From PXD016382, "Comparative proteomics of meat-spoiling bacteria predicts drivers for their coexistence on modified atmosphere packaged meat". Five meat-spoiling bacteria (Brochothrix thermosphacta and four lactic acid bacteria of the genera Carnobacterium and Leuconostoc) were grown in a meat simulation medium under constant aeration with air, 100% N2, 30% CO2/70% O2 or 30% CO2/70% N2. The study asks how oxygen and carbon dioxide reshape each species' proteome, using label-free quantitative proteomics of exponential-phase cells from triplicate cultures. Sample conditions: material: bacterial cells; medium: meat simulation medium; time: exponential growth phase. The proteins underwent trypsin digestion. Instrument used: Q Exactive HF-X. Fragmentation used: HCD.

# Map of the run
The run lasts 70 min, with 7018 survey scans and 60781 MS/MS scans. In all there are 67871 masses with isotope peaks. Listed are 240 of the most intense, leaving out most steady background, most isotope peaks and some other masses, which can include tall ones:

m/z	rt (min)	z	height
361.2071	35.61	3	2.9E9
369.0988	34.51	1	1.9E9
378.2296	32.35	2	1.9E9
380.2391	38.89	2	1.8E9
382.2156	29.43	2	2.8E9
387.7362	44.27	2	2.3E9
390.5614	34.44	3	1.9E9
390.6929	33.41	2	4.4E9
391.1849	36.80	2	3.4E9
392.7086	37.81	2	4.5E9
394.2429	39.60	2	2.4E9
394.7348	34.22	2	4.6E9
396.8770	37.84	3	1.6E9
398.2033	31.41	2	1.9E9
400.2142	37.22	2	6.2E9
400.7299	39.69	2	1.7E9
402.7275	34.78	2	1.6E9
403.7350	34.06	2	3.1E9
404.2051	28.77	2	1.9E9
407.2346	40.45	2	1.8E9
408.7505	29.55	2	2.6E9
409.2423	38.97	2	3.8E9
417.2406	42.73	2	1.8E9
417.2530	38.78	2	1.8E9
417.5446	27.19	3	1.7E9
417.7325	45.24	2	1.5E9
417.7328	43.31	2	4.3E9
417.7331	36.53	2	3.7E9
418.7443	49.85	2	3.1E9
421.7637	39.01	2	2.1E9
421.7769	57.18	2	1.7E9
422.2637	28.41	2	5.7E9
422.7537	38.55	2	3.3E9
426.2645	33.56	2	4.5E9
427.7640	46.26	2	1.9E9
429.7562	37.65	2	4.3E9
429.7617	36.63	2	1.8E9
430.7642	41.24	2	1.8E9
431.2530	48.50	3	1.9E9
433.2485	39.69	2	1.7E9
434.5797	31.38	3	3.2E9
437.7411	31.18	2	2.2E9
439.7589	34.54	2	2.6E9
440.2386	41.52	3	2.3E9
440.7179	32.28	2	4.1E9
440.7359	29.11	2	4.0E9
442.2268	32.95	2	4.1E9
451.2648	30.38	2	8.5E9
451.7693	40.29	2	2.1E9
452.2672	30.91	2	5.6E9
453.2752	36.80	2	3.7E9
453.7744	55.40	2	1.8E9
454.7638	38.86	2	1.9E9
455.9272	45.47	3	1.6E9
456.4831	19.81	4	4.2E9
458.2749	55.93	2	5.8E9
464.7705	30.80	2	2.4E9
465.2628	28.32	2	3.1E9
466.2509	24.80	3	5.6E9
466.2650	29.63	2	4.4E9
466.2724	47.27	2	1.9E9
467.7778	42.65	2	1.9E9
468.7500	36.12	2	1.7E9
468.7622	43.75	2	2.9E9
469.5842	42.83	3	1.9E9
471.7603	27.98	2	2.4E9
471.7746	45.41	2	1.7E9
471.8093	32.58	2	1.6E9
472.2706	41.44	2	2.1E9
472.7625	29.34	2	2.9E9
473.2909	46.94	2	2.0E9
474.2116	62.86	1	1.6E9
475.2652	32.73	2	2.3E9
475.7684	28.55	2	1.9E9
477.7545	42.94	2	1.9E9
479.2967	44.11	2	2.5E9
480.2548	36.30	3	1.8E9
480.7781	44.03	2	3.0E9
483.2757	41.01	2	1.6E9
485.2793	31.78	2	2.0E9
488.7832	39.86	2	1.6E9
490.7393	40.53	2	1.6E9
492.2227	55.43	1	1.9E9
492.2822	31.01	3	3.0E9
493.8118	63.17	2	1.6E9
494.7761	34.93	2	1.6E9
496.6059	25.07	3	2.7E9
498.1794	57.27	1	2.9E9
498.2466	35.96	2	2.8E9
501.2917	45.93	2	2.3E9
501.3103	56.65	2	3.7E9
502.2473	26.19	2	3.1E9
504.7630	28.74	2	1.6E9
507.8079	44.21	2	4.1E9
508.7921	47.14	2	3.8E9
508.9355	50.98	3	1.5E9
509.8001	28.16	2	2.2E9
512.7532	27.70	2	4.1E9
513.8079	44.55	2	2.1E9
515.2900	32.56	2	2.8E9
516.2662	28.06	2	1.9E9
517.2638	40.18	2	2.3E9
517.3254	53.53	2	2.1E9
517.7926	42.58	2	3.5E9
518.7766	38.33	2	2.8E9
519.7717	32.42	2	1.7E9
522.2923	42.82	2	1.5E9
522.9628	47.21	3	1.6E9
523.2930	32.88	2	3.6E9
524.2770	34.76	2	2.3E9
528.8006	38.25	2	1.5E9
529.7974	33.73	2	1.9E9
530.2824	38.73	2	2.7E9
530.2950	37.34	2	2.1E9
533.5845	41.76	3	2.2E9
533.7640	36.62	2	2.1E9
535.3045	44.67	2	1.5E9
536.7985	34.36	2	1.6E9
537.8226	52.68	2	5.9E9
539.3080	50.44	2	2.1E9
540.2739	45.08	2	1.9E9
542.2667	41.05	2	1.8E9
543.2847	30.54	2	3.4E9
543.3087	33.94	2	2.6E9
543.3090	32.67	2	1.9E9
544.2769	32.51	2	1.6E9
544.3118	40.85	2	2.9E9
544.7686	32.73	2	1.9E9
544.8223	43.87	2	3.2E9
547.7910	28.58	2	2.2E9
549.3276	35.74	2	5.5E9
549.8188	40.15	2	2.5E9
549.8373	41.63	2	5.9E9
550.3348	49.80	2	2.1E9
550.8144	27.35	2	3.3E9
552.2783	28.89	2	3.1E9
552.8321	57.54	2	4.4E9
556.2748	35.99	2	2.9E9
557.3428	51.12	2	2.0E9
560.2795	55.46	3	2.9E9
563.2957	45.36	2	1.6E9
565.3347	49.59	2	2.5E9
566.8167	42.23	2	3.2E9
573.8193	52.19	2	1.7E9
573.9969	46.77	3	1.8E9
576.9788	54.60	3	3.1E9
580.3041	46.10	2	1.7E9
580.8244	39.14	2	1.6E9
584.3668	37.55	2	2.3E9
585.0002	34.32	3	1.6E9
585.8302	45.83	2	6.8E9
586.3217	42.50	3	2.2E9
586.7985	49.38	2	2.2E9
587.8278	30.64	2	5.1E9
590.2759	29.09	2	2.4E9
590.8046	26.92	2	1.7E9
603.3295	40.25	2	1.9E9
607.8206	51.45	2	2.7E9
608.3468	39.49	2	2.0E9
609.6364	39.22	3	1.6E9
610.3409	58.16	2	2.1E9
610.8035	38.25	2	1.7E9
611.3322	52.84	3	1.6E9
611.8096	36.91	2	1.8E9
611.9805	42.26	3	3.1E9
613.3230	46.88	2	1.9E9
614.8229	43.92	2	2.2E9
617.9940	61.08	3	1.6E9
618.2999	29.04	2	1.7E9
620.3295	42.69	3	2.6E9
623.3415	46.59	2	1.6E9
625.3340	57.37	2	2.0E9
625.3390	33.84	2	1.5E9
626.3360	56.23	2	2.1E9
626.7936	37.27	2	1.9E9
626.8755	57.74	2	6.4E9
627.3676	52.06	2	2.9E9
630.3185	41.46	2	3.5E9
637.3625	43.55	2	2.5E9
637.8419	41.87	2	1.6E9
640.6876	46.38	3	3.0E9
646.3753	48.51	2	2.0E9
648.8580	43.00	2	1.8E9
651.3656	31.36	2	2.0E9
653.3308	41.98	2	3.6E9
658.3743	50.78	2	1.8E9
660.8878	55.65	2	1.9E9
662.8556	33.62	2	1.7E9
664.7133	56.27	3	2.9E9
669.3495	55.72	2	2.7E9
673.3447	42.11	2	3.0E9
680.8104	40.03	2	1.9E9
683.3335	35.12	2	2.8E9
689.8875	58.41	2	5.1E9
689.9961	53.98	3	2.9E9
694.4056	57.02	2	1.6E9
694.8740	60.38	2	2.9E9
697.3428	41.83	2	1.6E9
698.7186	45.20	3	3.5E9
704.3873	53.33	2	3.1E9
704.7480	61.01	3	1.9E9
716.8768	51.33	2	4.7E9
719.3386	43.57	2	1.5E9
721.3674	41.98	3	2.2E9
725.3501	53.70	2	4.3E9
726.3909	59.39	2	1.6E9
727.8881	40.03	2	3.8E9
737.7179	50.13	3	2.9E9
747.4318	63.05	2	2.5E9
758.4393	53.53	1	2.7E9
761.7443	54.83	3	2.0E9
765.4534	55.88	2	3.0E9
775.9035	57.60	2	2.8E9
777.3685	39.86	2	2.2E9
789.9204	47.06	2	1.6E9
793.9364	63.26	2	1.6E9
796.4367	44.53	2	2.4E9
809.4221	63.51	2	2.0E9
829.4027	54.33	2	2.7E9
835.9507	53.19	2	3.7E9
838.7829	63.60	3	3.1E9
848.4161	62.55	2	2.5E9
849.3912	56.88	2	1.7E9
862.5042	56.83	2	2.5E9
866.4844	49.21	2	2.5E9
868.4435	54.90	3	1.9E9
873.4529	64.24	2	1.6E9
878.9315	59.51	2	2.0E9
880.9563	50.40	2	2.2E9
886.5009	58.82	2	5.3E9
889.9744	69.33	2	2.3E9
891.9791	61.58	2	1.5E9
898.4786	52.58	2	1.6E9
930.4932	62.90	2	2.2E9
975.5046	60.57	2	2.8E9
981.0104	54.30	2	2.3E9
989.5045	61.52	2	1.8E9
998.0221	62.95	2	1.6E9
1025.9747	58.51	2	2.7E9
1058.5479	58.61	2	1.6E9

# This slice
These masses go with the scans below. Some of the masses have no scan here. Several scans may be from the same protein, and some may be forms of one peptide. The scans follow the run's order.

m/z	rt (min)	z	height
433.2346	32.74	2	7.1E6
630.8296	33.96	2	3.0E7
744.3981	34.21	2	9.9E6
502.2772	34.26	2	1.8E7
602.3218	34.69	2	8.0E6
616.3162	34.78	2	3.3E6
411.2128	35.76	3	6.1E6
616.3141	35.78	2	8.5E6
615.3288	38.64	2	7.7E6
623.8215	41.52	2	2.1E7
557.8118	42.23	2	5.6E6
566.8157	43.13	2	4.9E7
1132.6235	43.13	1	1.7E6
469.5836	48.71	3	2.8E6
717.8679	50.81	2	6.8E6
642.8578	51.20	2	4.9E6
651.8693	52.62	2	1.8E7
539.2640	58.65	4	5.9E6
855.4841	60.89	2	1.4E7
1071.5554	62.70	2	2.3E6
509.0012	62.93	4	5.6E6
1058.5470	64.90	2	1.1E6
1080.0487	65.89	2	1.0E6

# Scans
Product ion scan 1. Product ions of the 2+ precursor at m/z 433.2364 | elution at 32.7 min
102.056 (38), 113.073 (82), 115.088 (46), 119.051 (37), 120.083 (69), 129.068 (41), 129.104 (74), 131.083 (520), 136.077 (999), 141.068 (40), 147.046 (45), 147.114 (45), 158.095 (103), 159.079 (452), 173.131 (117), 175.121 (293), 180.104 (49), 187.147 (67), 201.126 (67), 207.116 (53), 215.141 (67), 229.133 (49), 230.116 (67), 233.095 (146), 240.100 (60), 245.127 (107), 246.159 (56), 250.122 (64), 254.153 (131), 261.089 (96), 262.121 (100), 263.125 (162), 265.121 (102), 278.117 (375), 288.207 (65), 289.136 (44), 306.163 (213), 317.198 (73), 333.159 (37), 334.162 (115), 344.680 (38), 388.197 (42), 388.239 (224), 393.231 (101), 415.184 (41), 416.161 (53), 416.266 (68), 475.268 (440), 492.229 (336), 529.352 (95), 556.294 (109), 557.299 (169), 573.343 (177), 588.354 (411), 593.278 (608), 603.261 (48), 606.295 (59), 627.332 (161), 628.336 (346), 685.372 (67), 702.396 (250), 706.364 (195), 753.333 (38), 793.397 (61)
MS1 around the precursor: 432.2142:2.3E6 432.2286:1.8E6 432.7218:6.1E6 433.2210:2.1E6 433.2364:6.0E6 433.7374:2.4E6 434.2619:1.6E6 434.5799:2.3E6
Annotated peaks:
mz,ion
175.121,y1 +R
246.159,y2 +A
317.198,y3 +A
388.239,y4 +A
475.268,y5 +S
588.354,y6 +L
702.396,y7 +N
278.117,b2 +YN
158.095,y1-NH3
229.133,y2-NH3
685.372,y7-NH3
261.089,b2-NH3
250.122,a2
230.116,internal SAA
136.077,imm Y
Rank 1: YNLSAAAR (prob. 0.99)

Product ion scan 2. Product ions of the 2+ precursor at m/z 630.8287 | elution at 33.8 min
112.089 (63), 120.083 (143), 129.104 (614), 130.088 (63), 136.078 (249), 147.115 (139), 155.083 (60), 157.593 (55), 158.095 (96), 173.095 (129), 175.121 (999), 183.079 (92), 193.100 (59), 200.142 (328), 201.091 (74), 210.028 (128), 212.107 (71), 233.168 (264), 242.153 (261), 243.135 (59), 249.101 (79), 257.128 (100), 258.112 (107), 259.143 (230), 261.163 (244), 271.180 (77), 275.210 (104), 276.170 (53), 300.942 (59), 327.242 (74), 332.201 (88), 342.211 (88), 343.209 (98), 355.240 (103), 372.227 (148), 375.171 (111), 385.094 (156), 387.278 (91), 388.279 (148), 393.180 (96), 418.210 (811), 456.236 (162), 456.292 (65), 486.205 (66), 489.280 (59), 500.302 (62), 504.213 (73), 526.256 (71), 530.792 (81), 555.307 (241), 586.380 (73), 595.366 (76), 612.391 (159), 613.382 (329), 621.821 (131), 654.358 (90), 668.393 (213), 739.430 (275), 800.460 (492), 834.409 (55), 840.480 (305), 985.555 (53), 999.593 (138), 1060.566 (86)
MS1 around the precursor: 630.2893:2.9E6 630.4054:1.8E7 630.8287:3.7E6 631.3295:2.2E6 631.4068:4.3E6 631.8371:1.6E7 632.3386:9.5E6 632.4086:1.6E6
Annotated peaks:
mz,ion
175.121,y1 +R
456.236,y3 +SH(+57.02)
555.307,y4 +V
668.393,y5 +I
739.430,y6 +A
840.480,y7 +T
1060.566,y9 +GY
530.792,y9 2+
201.091,b2 +EA
258.112,b3 +G
158.095,y1-NH3
183.079,b2-H2O
504.213,b5-H2O
173.095,a2
621.821,precursor-H2O 2+
393.180,internal AGYT
112.089,imm R-NH3
136.078,imm Y
Rank 1: EAGYTAIVSH(+57.02)R (prob. 0.75) or none of these (prob. 0.25)

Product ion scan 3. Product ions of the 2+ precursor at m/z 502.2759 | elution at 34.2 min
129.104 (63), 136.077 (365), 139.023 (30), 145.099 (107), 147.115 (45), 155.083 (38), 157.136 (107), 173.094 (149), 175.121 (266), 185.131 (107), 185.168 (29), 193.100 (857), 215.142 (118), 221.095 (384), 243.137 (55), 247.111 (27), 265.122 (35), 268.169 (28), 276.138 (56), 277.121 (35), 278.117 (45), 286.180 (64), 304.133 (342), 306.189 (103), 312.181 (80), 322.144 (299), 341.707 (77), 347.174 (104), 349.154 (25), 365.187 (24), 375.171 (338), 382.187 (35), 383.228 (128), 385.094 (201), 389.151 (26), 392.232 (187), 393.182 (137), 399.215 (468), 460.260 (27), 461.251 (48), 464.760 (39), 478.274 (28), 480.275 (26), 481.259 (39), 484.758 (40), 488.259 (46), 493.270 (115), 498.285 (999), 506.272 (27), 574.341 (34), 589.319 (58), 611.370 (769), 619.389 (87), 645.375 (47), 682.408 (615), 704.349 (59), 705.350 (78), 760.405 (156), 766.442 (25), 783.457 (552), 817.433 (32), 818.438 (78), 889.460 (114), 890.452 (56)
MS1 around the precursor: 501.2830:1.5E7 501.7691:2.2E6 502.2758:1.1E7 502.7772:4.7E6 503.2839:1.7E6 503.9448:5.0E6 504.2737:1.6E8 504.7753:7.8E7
Annotated peaks:
mz,ion
175.121,y1 +R
312.181,y2 +H
399.215,y3 +S
498.285,y4 +V
611.370,y5 +I
306.189,y5 2+
682.408,y6 +A
341.707,y6 2+
783.457,y7 +T
392.232,y7 2+
221.095,b2 +GY
322.144,b3 +T
393.182,b4 +A
506.272,b5 +I
382.187,y3-NH3
480.275,y4-H2O
481.259,y4-NH3
383.228,y7-H2O 2+
464.760,y8-H2O 2+
304.133,b3-H2O
375.171,b4-H2O
488.259,b5-H2O
193.100,a2
365.187,a4
478.274,a5
493.270,precursor-H2O 2+
145.099,internal TA-CO
155.083,internal TA-H2O
157.136,internal AI-CO
173.094,internal TA
185.131,internal AI
247.111,internal YT-H2O
265.122,internal YT
268.169,internal TAI-H2O
286.180,internal TAI
136.077,imm Y
Rank 1: GYTAIVSHR (prob. 0.99)

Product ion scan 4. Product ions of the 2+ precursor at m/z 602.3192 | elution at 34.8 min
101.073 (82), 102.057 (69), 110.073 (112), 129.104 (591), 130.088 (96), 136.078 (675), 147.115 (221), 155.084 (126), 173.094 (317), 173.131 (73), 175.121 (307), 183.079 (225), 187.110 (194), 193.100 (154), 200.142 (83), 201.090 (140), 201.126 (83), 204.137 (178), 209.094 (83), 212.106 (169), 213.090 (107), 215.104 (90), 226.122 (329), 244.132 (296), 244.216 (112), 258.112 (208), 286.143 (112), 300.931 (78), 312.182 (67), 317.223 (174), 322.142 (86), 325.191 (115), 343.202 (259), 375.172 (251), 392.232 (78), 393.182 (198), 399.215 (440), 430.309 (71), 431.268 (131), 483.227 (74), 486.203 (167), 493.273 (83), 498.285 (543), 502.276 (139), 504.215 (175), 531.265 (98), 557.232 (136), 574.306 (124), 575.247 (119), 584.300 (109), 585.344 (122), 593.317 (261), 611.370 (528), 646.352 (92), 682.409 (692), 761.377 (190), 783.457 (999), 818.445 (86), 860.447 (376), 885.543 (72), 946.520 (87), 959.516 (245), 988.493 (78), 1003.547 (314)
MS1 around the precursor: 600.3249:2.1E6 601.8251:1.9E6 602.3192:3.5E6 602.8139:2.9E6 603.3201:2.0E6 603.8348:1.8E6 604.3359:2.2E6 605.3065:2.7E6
Relative to scan 3, the neutral mass is about 200.09 Da heavier. Recurring here: scan 3's y1, y2, y3, y4, y5, y6, y7 and y7 2+.
Annotated peaks:
mz,ion
175.121,y1 +R
312.182,y2 +H
399.215,y3 +S
498.285,y4 +V
611.370,y5 +I
682.409,y6 +A
783.457,y7 +T
392.232,y7 2+
946.520,y8 +Y
1003.547,y9 +G
502.276,y9 2+
201.090,b2 +EA
258.112,b3 +G
493.273,y9-H2O 2+
183.079,b2-H2O
504.215,b5-H2O
102.057,a1
173.094,a2
593.317,precursor-H2O 2+
187.110,internal VS
322.142,internal GYT
393.182,internal AGYT
110.073,imm H
136.078,imm Y
Rank 1: EAGYTAIVSHR (prob. 0.99)

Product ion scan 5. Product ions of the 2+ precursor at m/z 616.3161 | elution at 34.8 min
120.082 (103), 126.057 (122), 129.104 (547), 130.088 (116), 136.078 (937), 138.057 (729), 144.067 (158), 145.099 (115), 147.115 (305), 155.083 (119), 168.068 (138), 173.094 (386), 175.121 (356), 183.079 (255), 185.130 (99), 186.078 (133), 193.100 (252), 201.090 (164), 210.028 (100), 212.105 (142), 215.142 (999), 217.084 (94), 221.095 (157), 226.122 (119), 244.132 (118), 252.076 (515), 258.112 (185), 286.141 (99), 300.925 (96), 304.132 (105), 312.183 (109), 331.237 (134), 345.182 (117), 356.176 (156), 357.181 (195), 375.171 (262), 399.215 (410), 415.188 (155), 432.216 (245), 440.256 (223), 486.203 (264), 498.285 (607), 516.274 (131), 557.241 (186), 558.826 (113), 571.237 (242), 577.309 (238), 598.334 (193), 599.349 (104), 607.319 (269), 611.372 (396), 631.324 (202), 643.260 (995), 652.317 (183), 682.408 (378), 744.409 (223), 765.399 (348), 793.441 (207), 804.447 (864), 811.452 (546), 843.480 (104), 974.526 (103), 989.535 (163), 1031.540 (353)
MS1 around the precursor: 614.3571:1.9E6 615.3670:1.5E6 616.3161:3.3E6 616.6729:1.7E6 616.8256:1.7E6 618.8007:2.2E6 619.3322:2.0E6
Against scan 4, the neutral mass is about 27.99 Da heavier. Recurring here: that scan's b2, b3, y1, y2, y3, y4, y5 and y6. Moved by the same mass, divided by the ion's charge: that scan's y7 to 811.452, y8 to 974.526, y9 to 1031.540, y9 2+ to 516.274.
Annotated peaks:
mz,ion
175.121,y1 +R
312.183,y2 +H
399.215,y3 +S
498.285,y4 +V
611.372,y5 +I
682.408,y6 +A
811.452,y7 +T(+27.99)
974.526,y8 +Y
1031.540,y9 +G
516.274,y9 2+
201.090,b2 +EA
258.112,b3 +G
793.441,y7-H2O
183.079,b2-H2O
173.094,a2
136.078,imm Y
Rank 1: EAGYT(+27.99)AIVSHR (prob. 0.90)

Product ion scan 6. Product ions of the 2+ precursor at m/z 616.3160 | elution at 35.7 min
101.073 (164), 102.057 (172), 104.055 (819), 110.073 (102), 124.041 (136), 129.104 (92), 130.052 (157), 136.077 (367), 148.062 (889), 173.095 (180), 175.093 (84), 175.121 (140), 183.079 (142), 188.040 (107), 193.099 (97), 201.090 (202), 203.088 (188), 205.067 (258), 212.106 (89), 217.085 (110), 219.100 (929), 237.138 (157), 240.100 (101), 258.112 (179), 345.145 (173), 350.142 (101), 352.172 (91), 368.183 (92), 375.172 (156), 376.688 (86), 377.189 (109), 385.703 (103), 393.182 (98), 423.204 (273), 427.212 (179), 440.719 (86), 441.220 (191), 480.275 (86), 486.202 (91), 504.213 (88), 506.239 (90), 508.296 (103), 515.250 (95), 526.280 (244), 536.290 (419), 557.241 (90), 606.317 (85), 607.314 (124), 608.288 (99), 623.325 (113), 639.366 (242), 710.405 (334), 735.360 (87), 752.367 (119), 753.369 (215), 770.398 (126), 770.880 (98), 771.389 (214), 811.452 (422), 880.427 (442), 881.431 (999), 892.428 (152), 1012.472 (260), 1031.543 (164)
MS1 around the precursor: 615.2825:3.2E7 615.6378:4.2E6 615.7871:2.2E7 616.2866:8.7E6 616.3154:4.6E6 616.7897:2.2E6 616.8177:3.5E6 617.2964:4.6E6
The same precursor as scan 5. A modification may sit on another residue here, which would move the fragments between the two sites. The peaks in common include that scan's b2, b3, y1, y7 and y9.
Annotated peaks:
mz,ion
175.121,y1 +R
427.212,y3 +S(+27.99)H
526.280,y4 +V
639.366,y5 +I
710.405,y6 +A
811.452,y7 +T
1031.543,y9 +GY
201.090,b2 +EA
258.112,b3 +G
183.079,b2-H2O
240.100,b3-H2O
504.213,b5-H2O
102.057,a1
173.095,a2
607.314,precursor-H2O 2+
393.182,internal AGYT
110.073,imm H
136.077,imm Y
Rank 1: EAGYTAIVS(+27.99)HR (prob. 0.90)

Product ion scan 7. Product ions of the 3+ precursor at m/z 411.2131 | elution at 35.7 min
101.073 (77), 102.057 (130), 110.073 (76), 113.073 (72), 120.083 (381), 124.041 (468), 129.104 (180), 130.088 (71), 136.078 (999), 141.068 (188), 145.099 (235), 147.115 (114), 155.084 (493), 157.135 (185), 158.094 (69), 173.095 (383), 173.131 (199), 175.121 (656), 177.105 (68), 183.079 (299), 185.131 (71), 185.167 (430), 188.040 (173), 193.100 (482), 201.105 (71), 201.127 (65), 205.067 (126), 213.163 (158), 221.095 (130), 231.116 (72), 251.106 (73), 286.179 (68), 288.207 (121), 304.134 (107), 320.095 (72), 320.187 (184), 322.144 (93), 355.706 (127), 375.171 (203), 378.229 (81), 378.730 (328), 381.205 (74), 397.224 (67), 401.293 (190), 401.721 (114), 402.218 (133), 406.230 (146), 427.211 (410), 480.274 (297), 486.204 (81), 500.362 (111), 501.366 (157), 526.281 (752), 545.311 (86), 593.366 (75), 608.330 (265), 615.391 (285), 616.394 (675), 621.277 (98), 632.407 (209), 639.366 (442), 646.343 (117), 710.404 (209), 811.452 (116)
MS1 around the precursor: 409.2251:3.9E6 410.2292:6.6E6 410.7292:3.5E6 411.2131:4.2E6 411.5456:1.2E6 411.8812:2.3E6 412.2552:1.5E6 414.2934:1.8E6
The same neutral mass as scan 6, in a different charge state and at about the same time. The peaks in common include that scan's y1, y3, y4, y5, y6 and y7.
Annotated peaks:
mz,ion
175.121,y1 +R
427.211,y3 +S(+27.99)H
526.281,y4 +V
639.366,y5 +I
320.187,y5 2+
710.404,y6 +A
355.706,y6 2+
811.452,y7 +T
406.230,y7 2+
158.094,y1-NH3
397.224,y7-H2O 2+
183.079,b2-H2O
102.057,a1
173.095,a2
286.179,internal TAI
304.134,internal GYT-H2O
322.144,internal GYT
110.073,imm H
136.078,imm Y
Rank 1: EAGYTAIVS(+27.99)HR (prob. 0.90)

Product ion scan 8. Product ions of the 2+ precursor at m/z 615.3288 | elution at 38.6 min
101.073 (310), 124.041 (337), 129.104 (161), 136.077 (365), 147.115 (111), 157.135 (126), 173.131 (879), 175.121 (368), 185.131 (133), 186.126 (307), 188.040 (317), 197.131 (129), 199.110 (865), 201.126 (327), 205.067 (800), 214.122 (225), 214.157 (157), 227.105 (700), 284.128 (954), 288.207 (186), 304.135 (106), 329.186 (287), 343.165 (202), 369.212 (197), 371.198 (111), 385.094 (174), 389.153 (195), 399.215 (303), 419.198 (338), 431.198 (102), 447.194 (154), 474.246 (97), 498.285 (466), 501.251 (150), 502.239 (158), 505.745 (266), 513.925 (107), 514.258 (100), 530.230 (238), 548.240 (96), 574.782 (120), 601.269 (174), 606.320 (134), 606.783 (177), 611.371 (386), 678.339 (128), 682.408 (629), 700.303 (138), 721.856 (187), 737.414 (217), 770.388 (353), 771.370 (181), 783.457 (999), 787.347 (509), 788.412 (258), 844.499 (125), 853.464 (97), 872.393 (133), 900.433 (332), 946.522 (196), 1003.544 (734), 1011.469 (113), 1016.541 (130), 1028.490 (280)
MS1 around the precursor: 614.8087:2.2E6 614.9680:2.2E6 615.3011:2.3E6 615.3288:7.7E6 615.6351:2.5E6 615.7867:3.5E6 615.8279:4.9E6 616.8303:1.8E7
Compared with scan 4, this peptide measures about 26.02 Da heavier. The peaks in common include that scan's y1, y3, y4, y5, y6, y7, y8 and y9. Moved by the same mass: that scan's b2 to 227.105, b3 to 284.128.
Annotated peaks:
mz,ion
175.121,y1 +R
399.215,y3 +SH
498.285,y4 +V
611.371,y5 +I
682.408,y6 +A
783.457,y7 +T
946.522,y8 +Y
1003.544,y9 +G
227.105,b2 +(+26.02)-EA
284.128,b3 +G
447.194,b4 +Y
548.240,b5 +T
530.230,b5-H2O
601.269,b6-H2O
199.110,a2
419.198,a4
606.320,precursor-H2O 2+
157.135,internal AI-CO
185.131,internal AI
136.077,imm Y
Rank 1: (+26.02)-EAGYTAIVSHR (prob. 0.90)

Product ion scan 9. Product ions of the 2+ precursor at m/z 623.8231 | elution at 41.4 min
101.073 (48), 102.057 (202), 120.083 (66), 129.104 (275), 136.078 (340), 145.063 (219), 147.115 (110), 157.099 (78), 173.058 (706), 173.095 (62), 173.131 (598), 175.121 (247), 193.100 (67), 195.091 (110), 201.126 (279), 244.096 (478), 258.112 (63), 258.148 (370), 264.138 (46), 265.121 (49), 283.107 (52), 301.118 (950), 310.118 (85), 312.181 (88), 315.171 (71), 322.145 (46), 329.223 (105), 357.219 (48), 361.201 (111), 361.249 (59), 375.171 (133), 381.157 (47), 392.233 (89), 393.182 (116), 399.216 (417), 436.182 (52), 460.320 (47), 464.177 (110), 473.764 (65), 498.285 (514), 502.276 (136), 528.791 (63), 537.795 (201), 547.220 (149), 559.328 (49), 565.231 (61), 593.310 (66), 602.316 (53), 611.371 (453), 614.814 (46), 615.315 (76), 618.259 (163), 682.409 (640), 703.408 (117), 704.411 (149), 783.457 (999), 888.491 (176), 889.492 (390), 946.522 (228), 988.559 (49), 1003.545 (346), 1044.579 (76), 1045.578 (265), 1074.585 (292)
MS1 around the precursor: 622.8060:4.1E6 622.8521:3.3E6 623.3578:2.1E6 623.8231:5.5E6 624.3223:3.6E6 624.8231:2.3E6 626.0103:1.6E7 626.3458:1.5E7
Against scan 4, the neutral mass is about 43.01 Da heavier. Shared peaks include scan 4's y4, y5, y6, y7, y7 2+, y8, y9 and y9 2+. Shifted by that mass: that scan's b2 to 244.096, b3 to 301.118.
Annotated peaks:
mz,ion
175.121,y1 +R
312.181,y2 +H
399.216,y3 +S
498.285,y4 +V
611.371,y5 +I
682.409,y6 +A
783.457,y7 +T
392.233,y7 2+
946.522,y8 +Y
473.764,y8 2+
1003.545,y9 +G
502.276,y9 2+
1074.585,y10 +A
537.795,y10 2+
173.058,b1 +(+43.01)-E
244.096,b2 +A
301.118,b3 +G
565.231,b5 +YT
528.791,y10-H2O 2+
283.107,b3-H2O
547.220,b5-H2O
618.259,b6-H2O
145.063,a1
614.814,precursor-H2O 2+
173.095,internal TA
265.121,internal YT
322.145,internal GYT
393.182,internal AGYT
102.057,imm E
136.078,imm Y
Rank 1: (+43.01)-EAGYTAIVSHR (prob. 0.90)

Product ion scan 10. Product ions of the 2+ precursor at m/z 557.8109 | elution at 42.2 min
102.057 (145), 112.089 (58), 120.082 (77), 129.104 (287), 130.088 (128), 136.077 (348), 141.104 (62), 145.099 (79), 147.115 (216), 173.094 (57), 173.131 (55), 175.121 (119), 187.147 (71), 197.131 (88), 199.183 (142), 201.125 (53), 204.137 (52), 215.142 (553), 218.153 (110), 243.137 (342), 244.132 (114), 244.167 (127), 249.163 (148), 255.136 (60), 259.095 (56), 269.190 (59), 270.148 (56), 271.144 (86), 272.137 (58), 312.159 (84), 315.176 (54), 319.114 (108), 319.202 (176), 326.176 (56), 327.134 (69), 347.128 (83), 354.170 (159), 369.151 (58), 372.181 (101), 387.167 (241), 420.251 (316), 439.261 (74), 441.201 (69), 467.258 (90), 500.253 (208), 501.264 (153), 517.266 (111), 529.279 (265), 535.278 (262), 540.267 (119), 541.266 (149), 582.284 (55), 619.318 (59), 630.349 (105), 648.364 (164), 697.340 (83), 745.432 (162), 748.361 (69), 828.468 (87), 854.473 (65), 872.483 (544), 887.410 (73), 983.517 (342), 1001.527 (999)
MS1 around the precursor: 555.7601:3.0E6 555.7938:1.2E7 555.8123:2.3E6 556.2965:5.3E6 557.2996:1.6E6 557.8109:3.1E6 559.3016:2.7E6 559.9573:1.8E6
Annotated peaks:
mz,ion
147.115,y1 +K
218.153,y2 +A
319.202,y3 +T
420.251,y4 +T
535.278,y5 +D
648.364,y6 +L
872.483,y8 +E(-18.01)L
1001.527,y9 +E
501.264,y9 2+
243.137,b2 +IE
354.170,b3 +E(-18.01)
467.258,b4 +L
129.104,y1-H2O
130.088,y1-NH3
201.125,y2-NH3
517.266,y5-H2O
630.349,y6-H2O
854.473,y8-H2O
983.517,y9-H2O
215.142,a2
326.176,a3
439.261,a4
145.099,internal TA-CO
173.094,internal TA
102.057,imm E
Rank 1: IEE(-18.01)LLDTTAK (prob. 0.85) or none of these (prob. 0.15)

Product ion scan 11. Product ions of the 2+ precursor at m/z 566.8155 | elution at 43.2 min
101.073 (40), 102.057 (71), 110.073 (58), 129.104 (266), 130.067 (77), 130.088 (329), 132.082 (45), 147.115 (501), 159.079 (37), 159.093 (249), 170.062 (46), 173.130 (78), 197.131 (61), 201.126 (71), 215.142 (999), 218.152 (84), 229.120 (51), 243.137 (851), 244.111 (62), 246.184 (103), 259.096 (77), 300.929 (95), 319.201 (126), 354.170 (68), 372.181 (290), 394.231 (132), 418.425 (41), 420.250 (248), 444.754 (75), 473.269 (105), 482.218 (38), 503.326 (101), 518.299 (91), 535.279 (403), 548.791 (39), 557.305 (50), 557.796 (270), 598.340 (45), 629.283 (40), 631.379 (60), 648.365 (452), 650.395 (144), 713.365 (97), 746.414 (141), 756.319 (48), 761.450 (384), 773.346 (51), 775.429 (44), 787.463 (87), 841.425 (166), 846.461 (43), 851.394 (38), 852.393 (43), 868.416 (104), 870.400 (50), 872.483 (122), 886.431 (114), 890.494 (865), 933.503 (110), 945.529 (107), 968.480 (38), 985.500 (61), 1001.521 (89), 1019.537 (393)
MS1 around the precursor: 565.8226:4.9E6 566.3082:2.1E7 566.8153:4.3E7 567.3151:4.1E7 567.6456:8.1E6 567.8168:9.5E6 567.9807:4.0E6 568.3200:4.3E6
Relative to scan 10, the neutral mass is about 18.01 Da heavier. Shared peaks include that scan's b2, y1, y2, y3, y4, y5 and y6. Shifted by that mass: scan 10's b3 to 372.181, y8 to 890.494, y9 to 1019.537.
Annotated peaks:
mz,ion
147.115,y1 +K
218.152,y2 +A
319.201,y3 +T
420.250,y4 +T
535.279,y5 +D
648.365,y6 +L
761.450,y7 +L
890.494,y8 +E
1019.537,y9 +E
243.137,b2 +IE
372.181,b3 +E
129.104,y1-H2O
130.088,y1-NH3
201.126,y2-NH3
872.483,y8-H2O
1001.521,y9-H2O
354.170,b3-H2O
215.142,a2
229.120,internal LD
259.096,internal EE
102.057,imm E
Rank 1: IEELLDTTAK (prob. 0.99)

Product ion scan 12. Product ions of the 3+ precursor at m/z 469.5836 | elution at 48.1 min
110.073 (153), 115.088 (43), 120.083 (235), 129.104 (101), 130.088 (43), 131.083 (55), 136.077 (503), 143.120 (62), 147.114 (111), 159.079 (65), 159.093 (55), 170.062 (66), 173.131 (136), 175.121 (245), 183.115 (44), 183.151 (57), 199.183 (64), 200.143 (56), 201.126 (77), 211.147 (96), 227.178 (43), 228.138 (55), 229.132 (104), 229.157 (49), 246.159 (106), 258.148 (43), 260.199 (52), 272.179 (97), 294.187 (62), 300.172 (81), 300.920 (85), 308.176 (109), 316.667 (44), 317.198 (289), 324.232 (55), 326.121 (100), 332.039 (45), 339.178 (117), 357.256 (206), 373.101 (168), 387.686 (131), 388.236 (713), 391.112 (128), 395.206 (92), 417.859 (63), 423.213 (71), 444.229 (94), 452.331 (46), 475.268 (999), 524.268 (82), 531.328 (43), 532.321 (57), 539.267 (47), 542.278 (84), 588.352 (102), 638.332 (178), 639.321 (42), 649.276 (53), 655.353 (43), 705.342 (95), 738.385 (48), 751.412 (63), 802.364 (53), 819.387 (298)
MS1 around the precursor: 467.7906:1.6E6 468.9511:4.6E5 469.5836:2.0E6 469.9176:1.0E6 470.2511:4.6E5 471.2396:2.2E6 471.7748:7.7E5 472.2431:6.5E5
Against scan 1, the neutral mass is about 541.27 Da heavier. Shared peaks include scan 1's y1, y2, y3, y4, y5 and y6. Moved by the same mass: scan 1's b2 to 819.387 (b7 here).
Annotated peaks:
mz,ion
175.121,y1 +R
246.159,y2 +A
317.198,y3 +A
388.236,y4 +A
475.268,y5 +S
588.352,y6 +L
308.176,b3 +GIH
395.206,b4 +S
542.278,b5 +F
705.342,b6 +Y
819.387,b7 +N
229.132,y2-NH3
300.172,y3-NH3
524.268,b5-H2O
802.364,b7-NH3
143.120,a2
131.083,internal SA-CO
159.079,internal SA
173.131,internal LS-CO
183.115,internal LS-H2O
200.143,internal NL-CO
201.126,internal LS
228.138,internal NL
110.073,imm H
120.083,imm F
136.077,imm Y
Rank 1: GIHSFYNLSAAAR (prob. 0.99)

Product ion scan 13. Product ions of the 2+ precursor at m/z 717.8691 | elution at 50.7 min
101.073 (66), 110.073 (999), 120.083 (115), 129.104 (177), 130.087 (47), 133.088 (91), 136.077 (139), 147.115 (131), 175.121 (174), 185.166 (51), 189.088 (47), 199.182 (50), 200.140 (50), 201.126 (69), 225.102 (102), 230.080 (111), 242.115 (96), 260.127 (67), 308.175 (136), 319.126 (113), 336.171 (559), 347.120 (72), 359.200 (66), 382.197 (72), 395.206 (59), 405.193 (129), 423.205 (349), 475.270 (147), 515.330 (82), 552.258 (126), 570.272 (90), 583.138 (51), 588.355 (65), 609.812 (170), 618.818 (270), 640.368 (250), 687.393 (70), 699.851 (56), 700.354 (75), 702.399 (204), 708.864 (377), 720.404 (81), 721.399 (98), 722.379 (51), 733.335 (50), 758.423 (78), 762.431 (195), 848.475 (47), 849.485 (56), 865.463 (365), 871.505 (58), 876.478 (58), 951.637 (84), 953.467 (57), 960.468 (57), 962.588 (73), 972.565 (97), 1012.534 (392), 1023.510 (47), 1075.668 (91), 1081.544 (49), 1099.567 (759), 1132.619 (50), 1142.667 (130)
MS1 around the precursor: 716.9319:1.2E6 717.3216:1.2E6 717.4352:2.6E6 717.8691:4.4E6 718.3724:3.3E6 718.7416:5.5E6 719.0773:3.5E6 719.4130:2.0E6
Compared with scan 12, this peptide measures about 27.99 Da heavier. The peaks in common include scan 12's y1, y5 and y6. Moved by the same mass: that scan's b3 to 336.171, b4 to 423.205, b5 to 570.272, b6 to 733.335.
Annotated peaks:
mz,ion
175.121,y1 +R
475.270,y5
588.355,y6 +L
702.399,y7 +N
865.463,y8 +Y
1012.534,y9 +F
1099.567,y10 +S
618.818,y11 2+ +H
336.171,b3 +(+27.99)-GIH
423.205,b4 +S
570.272,b5 +F
733.335,b6 +Y
960.468,b8 +NL
609.812,y11-H2O 2+
405.193,b4-H2O
552.258,b5-H2O
308.175,a3
395.206,a4
708.864,precursor-H2O 2+
201.126,internal LS
225.102,internal HS
110.073,imm H
120.083,imm F
136.077,imm Y
Rank 1: (+27.99)-GIHSFYNLSAAAR (prob. 0.85) or none of these (prob. 0.15)

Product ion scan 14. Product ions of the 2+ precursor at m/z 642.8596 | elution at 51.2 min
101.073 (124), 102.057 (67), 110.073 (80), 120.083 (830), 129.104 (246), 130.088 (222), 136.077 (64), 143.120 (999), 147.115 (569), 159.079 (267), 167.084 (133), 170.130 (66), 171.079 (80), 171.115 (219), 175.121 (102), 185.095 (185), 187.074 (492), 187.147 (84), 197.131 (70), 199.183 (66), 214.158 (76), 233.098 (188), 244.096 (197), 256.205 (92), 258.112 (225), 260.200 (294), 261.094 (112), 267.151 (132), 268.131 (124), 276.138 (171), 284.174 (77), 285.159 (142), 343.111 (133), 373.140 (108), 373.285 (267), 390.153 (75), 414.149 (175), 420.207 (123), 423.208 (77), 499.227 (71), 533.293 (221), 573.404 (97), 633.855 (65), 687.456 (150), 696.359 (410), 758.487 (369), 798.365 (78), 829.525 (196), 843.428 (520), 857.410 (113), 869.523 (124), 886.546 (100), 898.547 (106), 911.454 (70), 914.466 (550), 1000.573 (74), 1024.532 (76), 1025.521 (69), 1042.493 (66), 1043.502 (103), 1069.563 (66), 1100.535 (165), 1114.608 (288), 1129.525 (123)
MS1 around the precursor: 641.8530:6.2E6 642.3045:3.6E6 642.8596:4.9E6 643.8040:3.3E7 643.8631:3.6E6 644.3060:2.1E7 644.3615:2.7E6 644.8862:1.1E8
Annotated peaks: no ion series assigned
Rank 1: none found

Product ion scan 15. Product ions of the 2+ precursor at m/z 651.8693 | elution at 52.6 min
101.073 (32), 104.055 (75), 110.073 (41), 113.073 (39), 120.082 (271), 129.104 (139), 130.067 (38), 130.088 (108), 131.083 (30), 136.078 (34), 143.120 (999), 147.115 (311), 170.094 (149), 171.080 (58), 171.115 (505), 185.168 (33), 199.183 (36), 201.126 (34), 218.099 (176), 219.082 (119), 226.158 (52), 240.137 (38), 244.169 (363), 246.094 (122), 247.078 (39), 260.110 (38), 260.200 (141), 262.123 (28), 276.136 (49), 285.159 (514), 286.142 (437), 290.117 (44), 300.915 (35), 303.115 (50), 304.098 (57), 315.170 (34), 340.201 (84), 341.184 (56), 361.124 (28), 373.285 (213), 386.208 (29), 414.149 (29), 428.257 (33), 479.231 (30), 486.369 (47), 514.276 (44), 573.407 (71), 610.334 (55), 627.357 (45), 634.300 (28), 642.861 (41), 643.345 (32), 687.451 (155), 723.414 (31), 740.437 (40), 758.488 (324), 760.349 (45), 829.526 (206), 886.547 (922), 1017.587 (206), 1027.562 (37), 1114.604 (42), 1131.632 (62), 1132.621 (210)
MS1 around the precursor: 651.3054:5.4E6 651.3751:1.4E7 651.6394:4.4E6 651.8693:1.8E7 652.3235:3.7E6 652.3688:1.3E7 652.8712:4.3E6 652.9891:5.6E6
Annotated peaks:
mz,ion
147.115,y1 +K
260.200,y2 +I
373.285,y3 +L
486.369,y4 +I
573.407,y5 +S
687.451,y6 +N
758.488,y7 +A
829.526,y8 +A
886.547,y9 +G
1017.587,y10 +M
1132.621,y11 +N(+0.98)
171.115,b2 +GI
286.142,b3 +N(+0.98)
129.104,y1-H2O
130.088,y1-NH3
1114.604,y11-H2O
143.120,a2
642.861,precursor-H2O 2+
643.345,precursor-NH3 2+
201.126,internal SI
219.082,internal N(+0.98)M-CO
247.078,internal N(+0.98)M
260.110,internal MGA
304.098,internal N(+0.98)MG
315.170,internal NSI
386.208,internal ANSI
428.257,internal NSIL
104.055,imm M
Rank 1: GIN(+0.98)MGAANSILIK (prob. 0.85) or GINMGAANSILIK picked at isotope +1 (prob. 0.15)
Deamidation and a 13C precursor both add about 1 Da.

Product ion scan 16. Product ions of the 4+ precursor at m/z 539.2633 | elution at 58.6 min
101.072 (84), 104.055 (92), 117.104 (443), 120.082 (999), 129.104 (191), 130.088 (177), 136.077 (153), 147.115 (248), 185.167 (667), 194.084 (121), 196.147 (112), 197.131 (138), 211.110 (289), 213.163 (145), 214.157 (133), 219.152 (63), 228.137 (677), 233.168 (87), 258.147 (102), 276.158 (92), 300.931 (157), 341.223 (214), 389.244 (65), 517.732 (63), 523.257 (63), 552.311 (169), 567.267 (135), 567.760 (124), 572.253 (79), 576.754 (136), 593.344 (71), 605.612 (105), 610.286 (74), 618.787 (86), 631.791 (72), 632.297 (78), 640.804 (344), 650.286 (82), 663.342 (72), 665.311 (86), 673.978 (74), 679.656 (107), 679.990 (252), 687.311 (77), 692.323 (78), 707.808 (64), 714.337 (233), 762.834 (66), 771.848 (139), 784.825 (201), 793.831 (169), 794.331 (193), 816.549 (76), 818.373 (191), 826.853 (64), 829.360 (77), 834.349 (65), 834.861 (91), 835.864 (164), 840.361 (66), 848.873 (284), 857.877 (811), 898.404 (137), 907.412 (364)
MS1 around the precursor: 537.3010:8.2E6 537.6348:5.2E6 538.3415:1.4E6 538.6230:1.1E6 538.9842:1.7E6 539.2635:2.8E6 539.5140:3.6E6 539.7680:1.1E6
Annotated peaks: no ion series assigned
Rank 1: none found

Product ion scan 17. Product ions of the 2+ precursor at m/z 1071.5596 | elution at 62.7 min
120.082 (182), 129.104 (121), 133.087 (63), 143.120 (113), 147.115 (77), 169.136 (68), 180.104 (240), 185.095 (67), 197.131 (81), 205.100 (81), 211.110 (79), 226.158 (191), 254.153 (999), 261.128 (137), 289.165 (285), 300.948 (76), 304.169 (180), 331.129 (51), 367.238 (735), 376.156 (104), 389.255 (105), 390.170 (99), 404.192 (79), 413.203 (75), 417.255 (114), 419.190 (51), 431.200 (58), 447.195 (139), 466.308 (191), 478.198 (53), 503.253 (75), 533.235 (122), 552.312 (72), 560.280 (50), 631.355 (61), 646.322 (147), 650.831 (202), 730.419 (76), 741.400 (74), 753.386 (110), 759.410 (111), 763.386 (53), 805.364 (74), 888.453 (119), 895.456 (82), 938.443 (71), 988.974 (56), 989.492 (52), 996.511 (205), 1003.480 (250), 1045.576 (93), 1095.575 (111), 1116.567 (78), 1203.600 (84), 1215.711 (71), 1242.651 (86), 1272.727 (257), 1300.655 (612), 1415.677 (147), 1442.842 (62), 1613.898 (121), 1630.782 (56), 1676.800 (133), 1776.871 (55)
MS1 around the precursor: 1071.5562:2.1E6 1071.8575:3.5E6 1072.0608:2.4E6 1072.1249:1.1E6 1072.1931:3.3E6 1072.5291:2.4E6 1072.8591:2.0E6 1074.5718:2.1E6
Annotated peaks:
mz,ion
147.115,y1 +K
552.312,y4 +YLE
895.456,y7 +NTQ
996.511,y8 +T
1095.575,y9 +V
1242.651,y10 +F
1676.800,y14
254.153,b2 +(+26.02)-VQ
367.238,b3 +L
466.308,b4 +V
753.386,b7 +GDD
129.104,y1-H2O
226.158,a2
120.082,imm F
Rank 1: (+26.02)-VQLVGDDFFVTNTQYLEK (prob. 0.90)

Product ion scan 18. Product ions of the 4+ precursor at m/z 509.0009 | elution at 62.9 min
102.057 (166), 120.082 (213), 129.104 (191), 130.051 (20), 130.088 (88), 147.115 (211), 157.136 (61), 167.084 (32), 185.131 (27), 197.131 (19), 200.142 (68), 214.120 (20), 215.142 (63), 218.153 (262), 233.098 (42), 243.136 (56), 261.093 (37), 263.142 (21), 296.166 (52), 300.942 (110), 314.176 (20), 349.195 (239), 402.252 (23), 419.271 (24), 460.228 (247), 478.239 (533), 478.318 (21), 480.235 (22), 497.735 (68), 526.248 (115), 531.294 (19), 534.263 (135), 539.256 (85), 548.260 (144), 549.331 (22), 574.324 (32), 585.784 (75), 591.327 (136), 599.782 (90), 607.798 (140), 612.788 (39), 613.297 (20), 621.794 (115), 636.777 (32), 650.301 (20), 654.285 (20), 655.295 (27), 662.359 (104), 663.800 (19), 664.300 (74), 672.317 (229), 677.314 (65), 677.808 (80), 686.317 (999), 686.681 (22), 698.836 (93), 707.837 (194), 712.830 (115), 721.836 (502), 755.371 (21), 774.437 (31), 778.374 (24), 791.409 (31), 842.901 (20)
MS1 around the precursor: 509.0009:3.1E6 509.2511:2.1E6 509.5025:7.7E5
Annotated peaks:
mz,ion
147.115,y1 +K
218.153,y2 +A
349.195,y3 +M
478.239,y4 +E
591.327,y5 +I
296.166,y5 2+
662.359,y6 +A
791.409,y7 +E
654.285,y11 2+
214.120,b2 +VN
129.104,y1-H2O
130.088,y1-NH3
200.142,y2-H2O
460.228,y4-H2O
314.176,internal EAI
102.057,imm E
120.082,imm F
Rank 1: VNQIGTLTETFEAIEMAK and a calcium ion in place of two protons (+37.947 Da), position not fixed by the fragments (prob. 0.90)

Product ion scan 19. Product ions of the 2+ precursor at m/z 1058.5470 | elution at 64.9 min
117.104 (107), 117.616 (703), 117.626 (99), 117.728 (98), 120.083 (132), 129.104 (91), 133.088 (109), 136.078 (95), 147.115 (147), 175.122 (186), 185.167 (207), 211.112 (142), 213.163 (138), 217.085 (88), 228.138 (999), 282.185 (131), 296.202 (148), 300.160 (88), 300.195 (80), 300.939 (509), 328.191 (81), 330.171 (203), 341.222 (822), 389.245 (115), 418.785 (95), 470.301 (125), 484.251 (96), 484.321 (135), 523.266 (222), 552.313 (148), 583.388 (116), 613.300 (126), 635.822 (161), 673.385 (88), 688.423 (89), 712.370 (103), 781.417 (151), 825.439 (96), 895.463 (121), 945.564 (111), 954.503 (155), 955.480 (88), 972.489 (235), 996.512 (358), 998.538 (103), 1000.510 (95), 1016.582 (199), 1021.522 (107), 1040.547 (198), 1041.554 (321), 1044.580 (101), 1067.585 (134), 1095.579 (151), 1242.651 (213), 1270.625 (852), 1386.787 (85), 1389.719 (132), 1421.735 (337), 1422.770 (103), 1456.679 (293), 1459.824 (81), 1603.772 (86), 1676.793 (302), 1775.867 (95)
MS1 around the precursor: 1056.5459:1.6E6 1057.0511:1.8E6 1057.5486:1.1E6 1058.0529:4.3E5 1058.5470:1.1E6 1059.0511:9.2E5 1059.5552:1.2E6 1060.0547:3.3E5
Relative to scan 17, this peptide measures about 26.03 Da lighter. Recurring here: that scan's y1, y4, y7, y8, y9, y10 and y14. Moved by the same mass: that scan's b3 to 341.222.
Annotated peaks:
mz,ion
147.115,y1 +K
389.245,y3 +LE
552.313,y4 +Y
781.417,y6 +TQ
895.463,y7 +N
996.512,y8 +T
1095.579,y9 +V
1242.651,y10 +F
1389.719,y11 +F
1676.793,y14 +GDD
1775.867,y15 +V
228.138,b2 +VQ
341.222,b3 +L
1021.522,b9
129.104,y1-H2O
1000.510,y17-NH3 2+
211.112,b2-NH3
120.083,imm F
136.078,imm Y
Rank 1: VQLVGDDFFVTNTQYLEK (prob. 0.99)

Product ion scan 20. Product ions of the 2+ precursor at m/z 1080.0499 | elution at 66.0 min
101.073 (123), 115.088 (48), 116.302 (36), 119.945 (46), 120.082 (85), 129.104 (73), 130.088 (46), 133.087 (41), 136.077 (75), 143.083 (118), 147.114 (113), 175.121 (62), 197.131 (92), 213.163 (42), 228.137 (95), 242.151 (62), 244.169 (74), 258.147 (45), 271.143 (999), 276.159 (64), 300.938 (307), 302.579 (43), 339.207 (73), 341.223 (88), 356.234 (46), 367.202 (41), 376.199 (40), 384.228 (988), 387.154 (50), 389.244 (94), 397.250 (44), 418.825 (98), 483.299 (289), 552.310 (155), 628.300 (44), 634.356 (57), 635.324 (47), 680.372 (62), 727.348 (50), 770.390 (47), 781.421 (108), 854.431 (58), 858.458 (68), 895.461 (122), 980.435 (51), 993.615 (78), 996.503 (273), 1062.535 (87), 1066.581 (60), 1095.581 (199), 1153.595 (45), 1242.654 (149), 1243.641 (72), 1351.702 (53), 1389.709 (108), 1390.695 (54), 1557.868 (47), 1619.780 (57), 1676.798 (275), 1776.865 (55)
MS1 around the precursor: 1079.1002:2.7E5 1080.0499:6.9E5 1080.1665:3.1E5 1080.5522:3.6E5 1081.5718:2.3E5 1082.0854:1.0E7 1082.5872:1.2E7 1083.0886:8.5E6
Compared with scan 19, the neutral mass is about 43.01 Da heavier. Shared peaks include scan 19's y4, y6, y7, y8, y9, y10, y11 and y14. Moved by the same mass: that scan's b2 to 271.143, b3 to 384.228.
Annotated peaks:
mz,ion
147.114,y1 +K
276.159,y2 +E
389.244,y3 +L
552.310,y4 +Y
680.372,y5 +Q
781.421,y6 +T
895.461,y7 +N
996.503,y8 +T
1095.581,y9 +V
1242.654,y10 +F
1389.709,y11 +F
1619.780,y13 +DD
1676.798,y14 +G
143.083,b1 +(+43.01)-V
271.143,b2 +Q
384.228,b3 +L
483.299,b4 +V
129.104,y1-H2O
130.088,y1-NH3
258.147,y2-H2O
367.202,b3-NH3
115.088,a1
356.234,a3
213.163,internal LV
242.151,internal QL
341.223,internal QLV
387.154,internal VGDD
101.073,imm Q
120.082,imm F
136.077,imm Y
Rank 1: (+43.01)-VQLVGDDFFVTNTQYLEK (prob. 0.85) or none of these (prob. 0.15)

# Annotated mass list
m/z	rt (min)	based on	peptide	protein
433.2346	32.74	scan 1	YNLSAAAR	eno
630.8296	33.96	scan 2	EAGYTAIVSH(+57.02)R (uncertain)	eno, if the peptide is right
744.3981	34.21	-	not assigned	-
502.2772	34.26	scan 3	GYTAIVSHR	eno
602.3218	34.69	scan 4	EAGYTAIVSHR	eno
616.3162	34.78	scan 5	EAGYT(+27.99)AIVSHR	eno
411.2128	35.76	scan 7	EAGYTAIVS(+27.99)HR	eno
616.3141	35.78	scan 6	EAGYTAIVS(+27.99)HR	eno
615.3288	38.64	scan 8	(+26.02)-EAGYTAIVSHR	eno
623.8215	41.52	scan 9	(+43.01)-EAGYTAIVSHR	eno
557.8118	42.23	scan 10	IEE(-18.01)LLDTTAK	eno
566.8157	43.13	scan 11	IEELLDTTAK	eno
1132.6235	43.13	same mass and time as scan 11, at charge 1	IEELLDTTAK	eno
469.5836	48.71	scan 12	GIHSFYNLSAAAR	eno
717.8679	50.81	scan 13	(+27.99)-GIHSFYNLSAAAR	eno
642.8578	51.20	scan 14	not assigned	-
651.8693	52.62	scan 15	GIN(+0.98)MGAANSILIK	eno
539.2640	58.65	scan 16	not assigned	-
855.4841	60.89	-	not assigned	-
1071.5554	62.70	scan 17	(+26.02)-VQLVGDDFFVTNTQYLEK	eno
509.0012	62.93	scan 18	VNQIGTLTETFEAIEMAK plus a calcium ion in place of two protons (+37.947 Da), site not determined	eno
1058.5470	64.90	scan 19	VQLVGDDFFVTNTQYLEK	eno
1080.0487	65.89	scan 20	(+43.01)-VQLVGDDFFVTNTQYLEK	eno

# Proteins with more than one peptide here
- Scans 1, 3, 4, 5, 6, 7, 8, 9, 10, 11, 12, 13, 15, 17, 18, 19 and 20: 8 peptides of Enolase (eno, A0AB35G0D6). These scans cover residues 311-370, 411-420 and 423-435 of its 441 residues. Scan 2 may belong here too.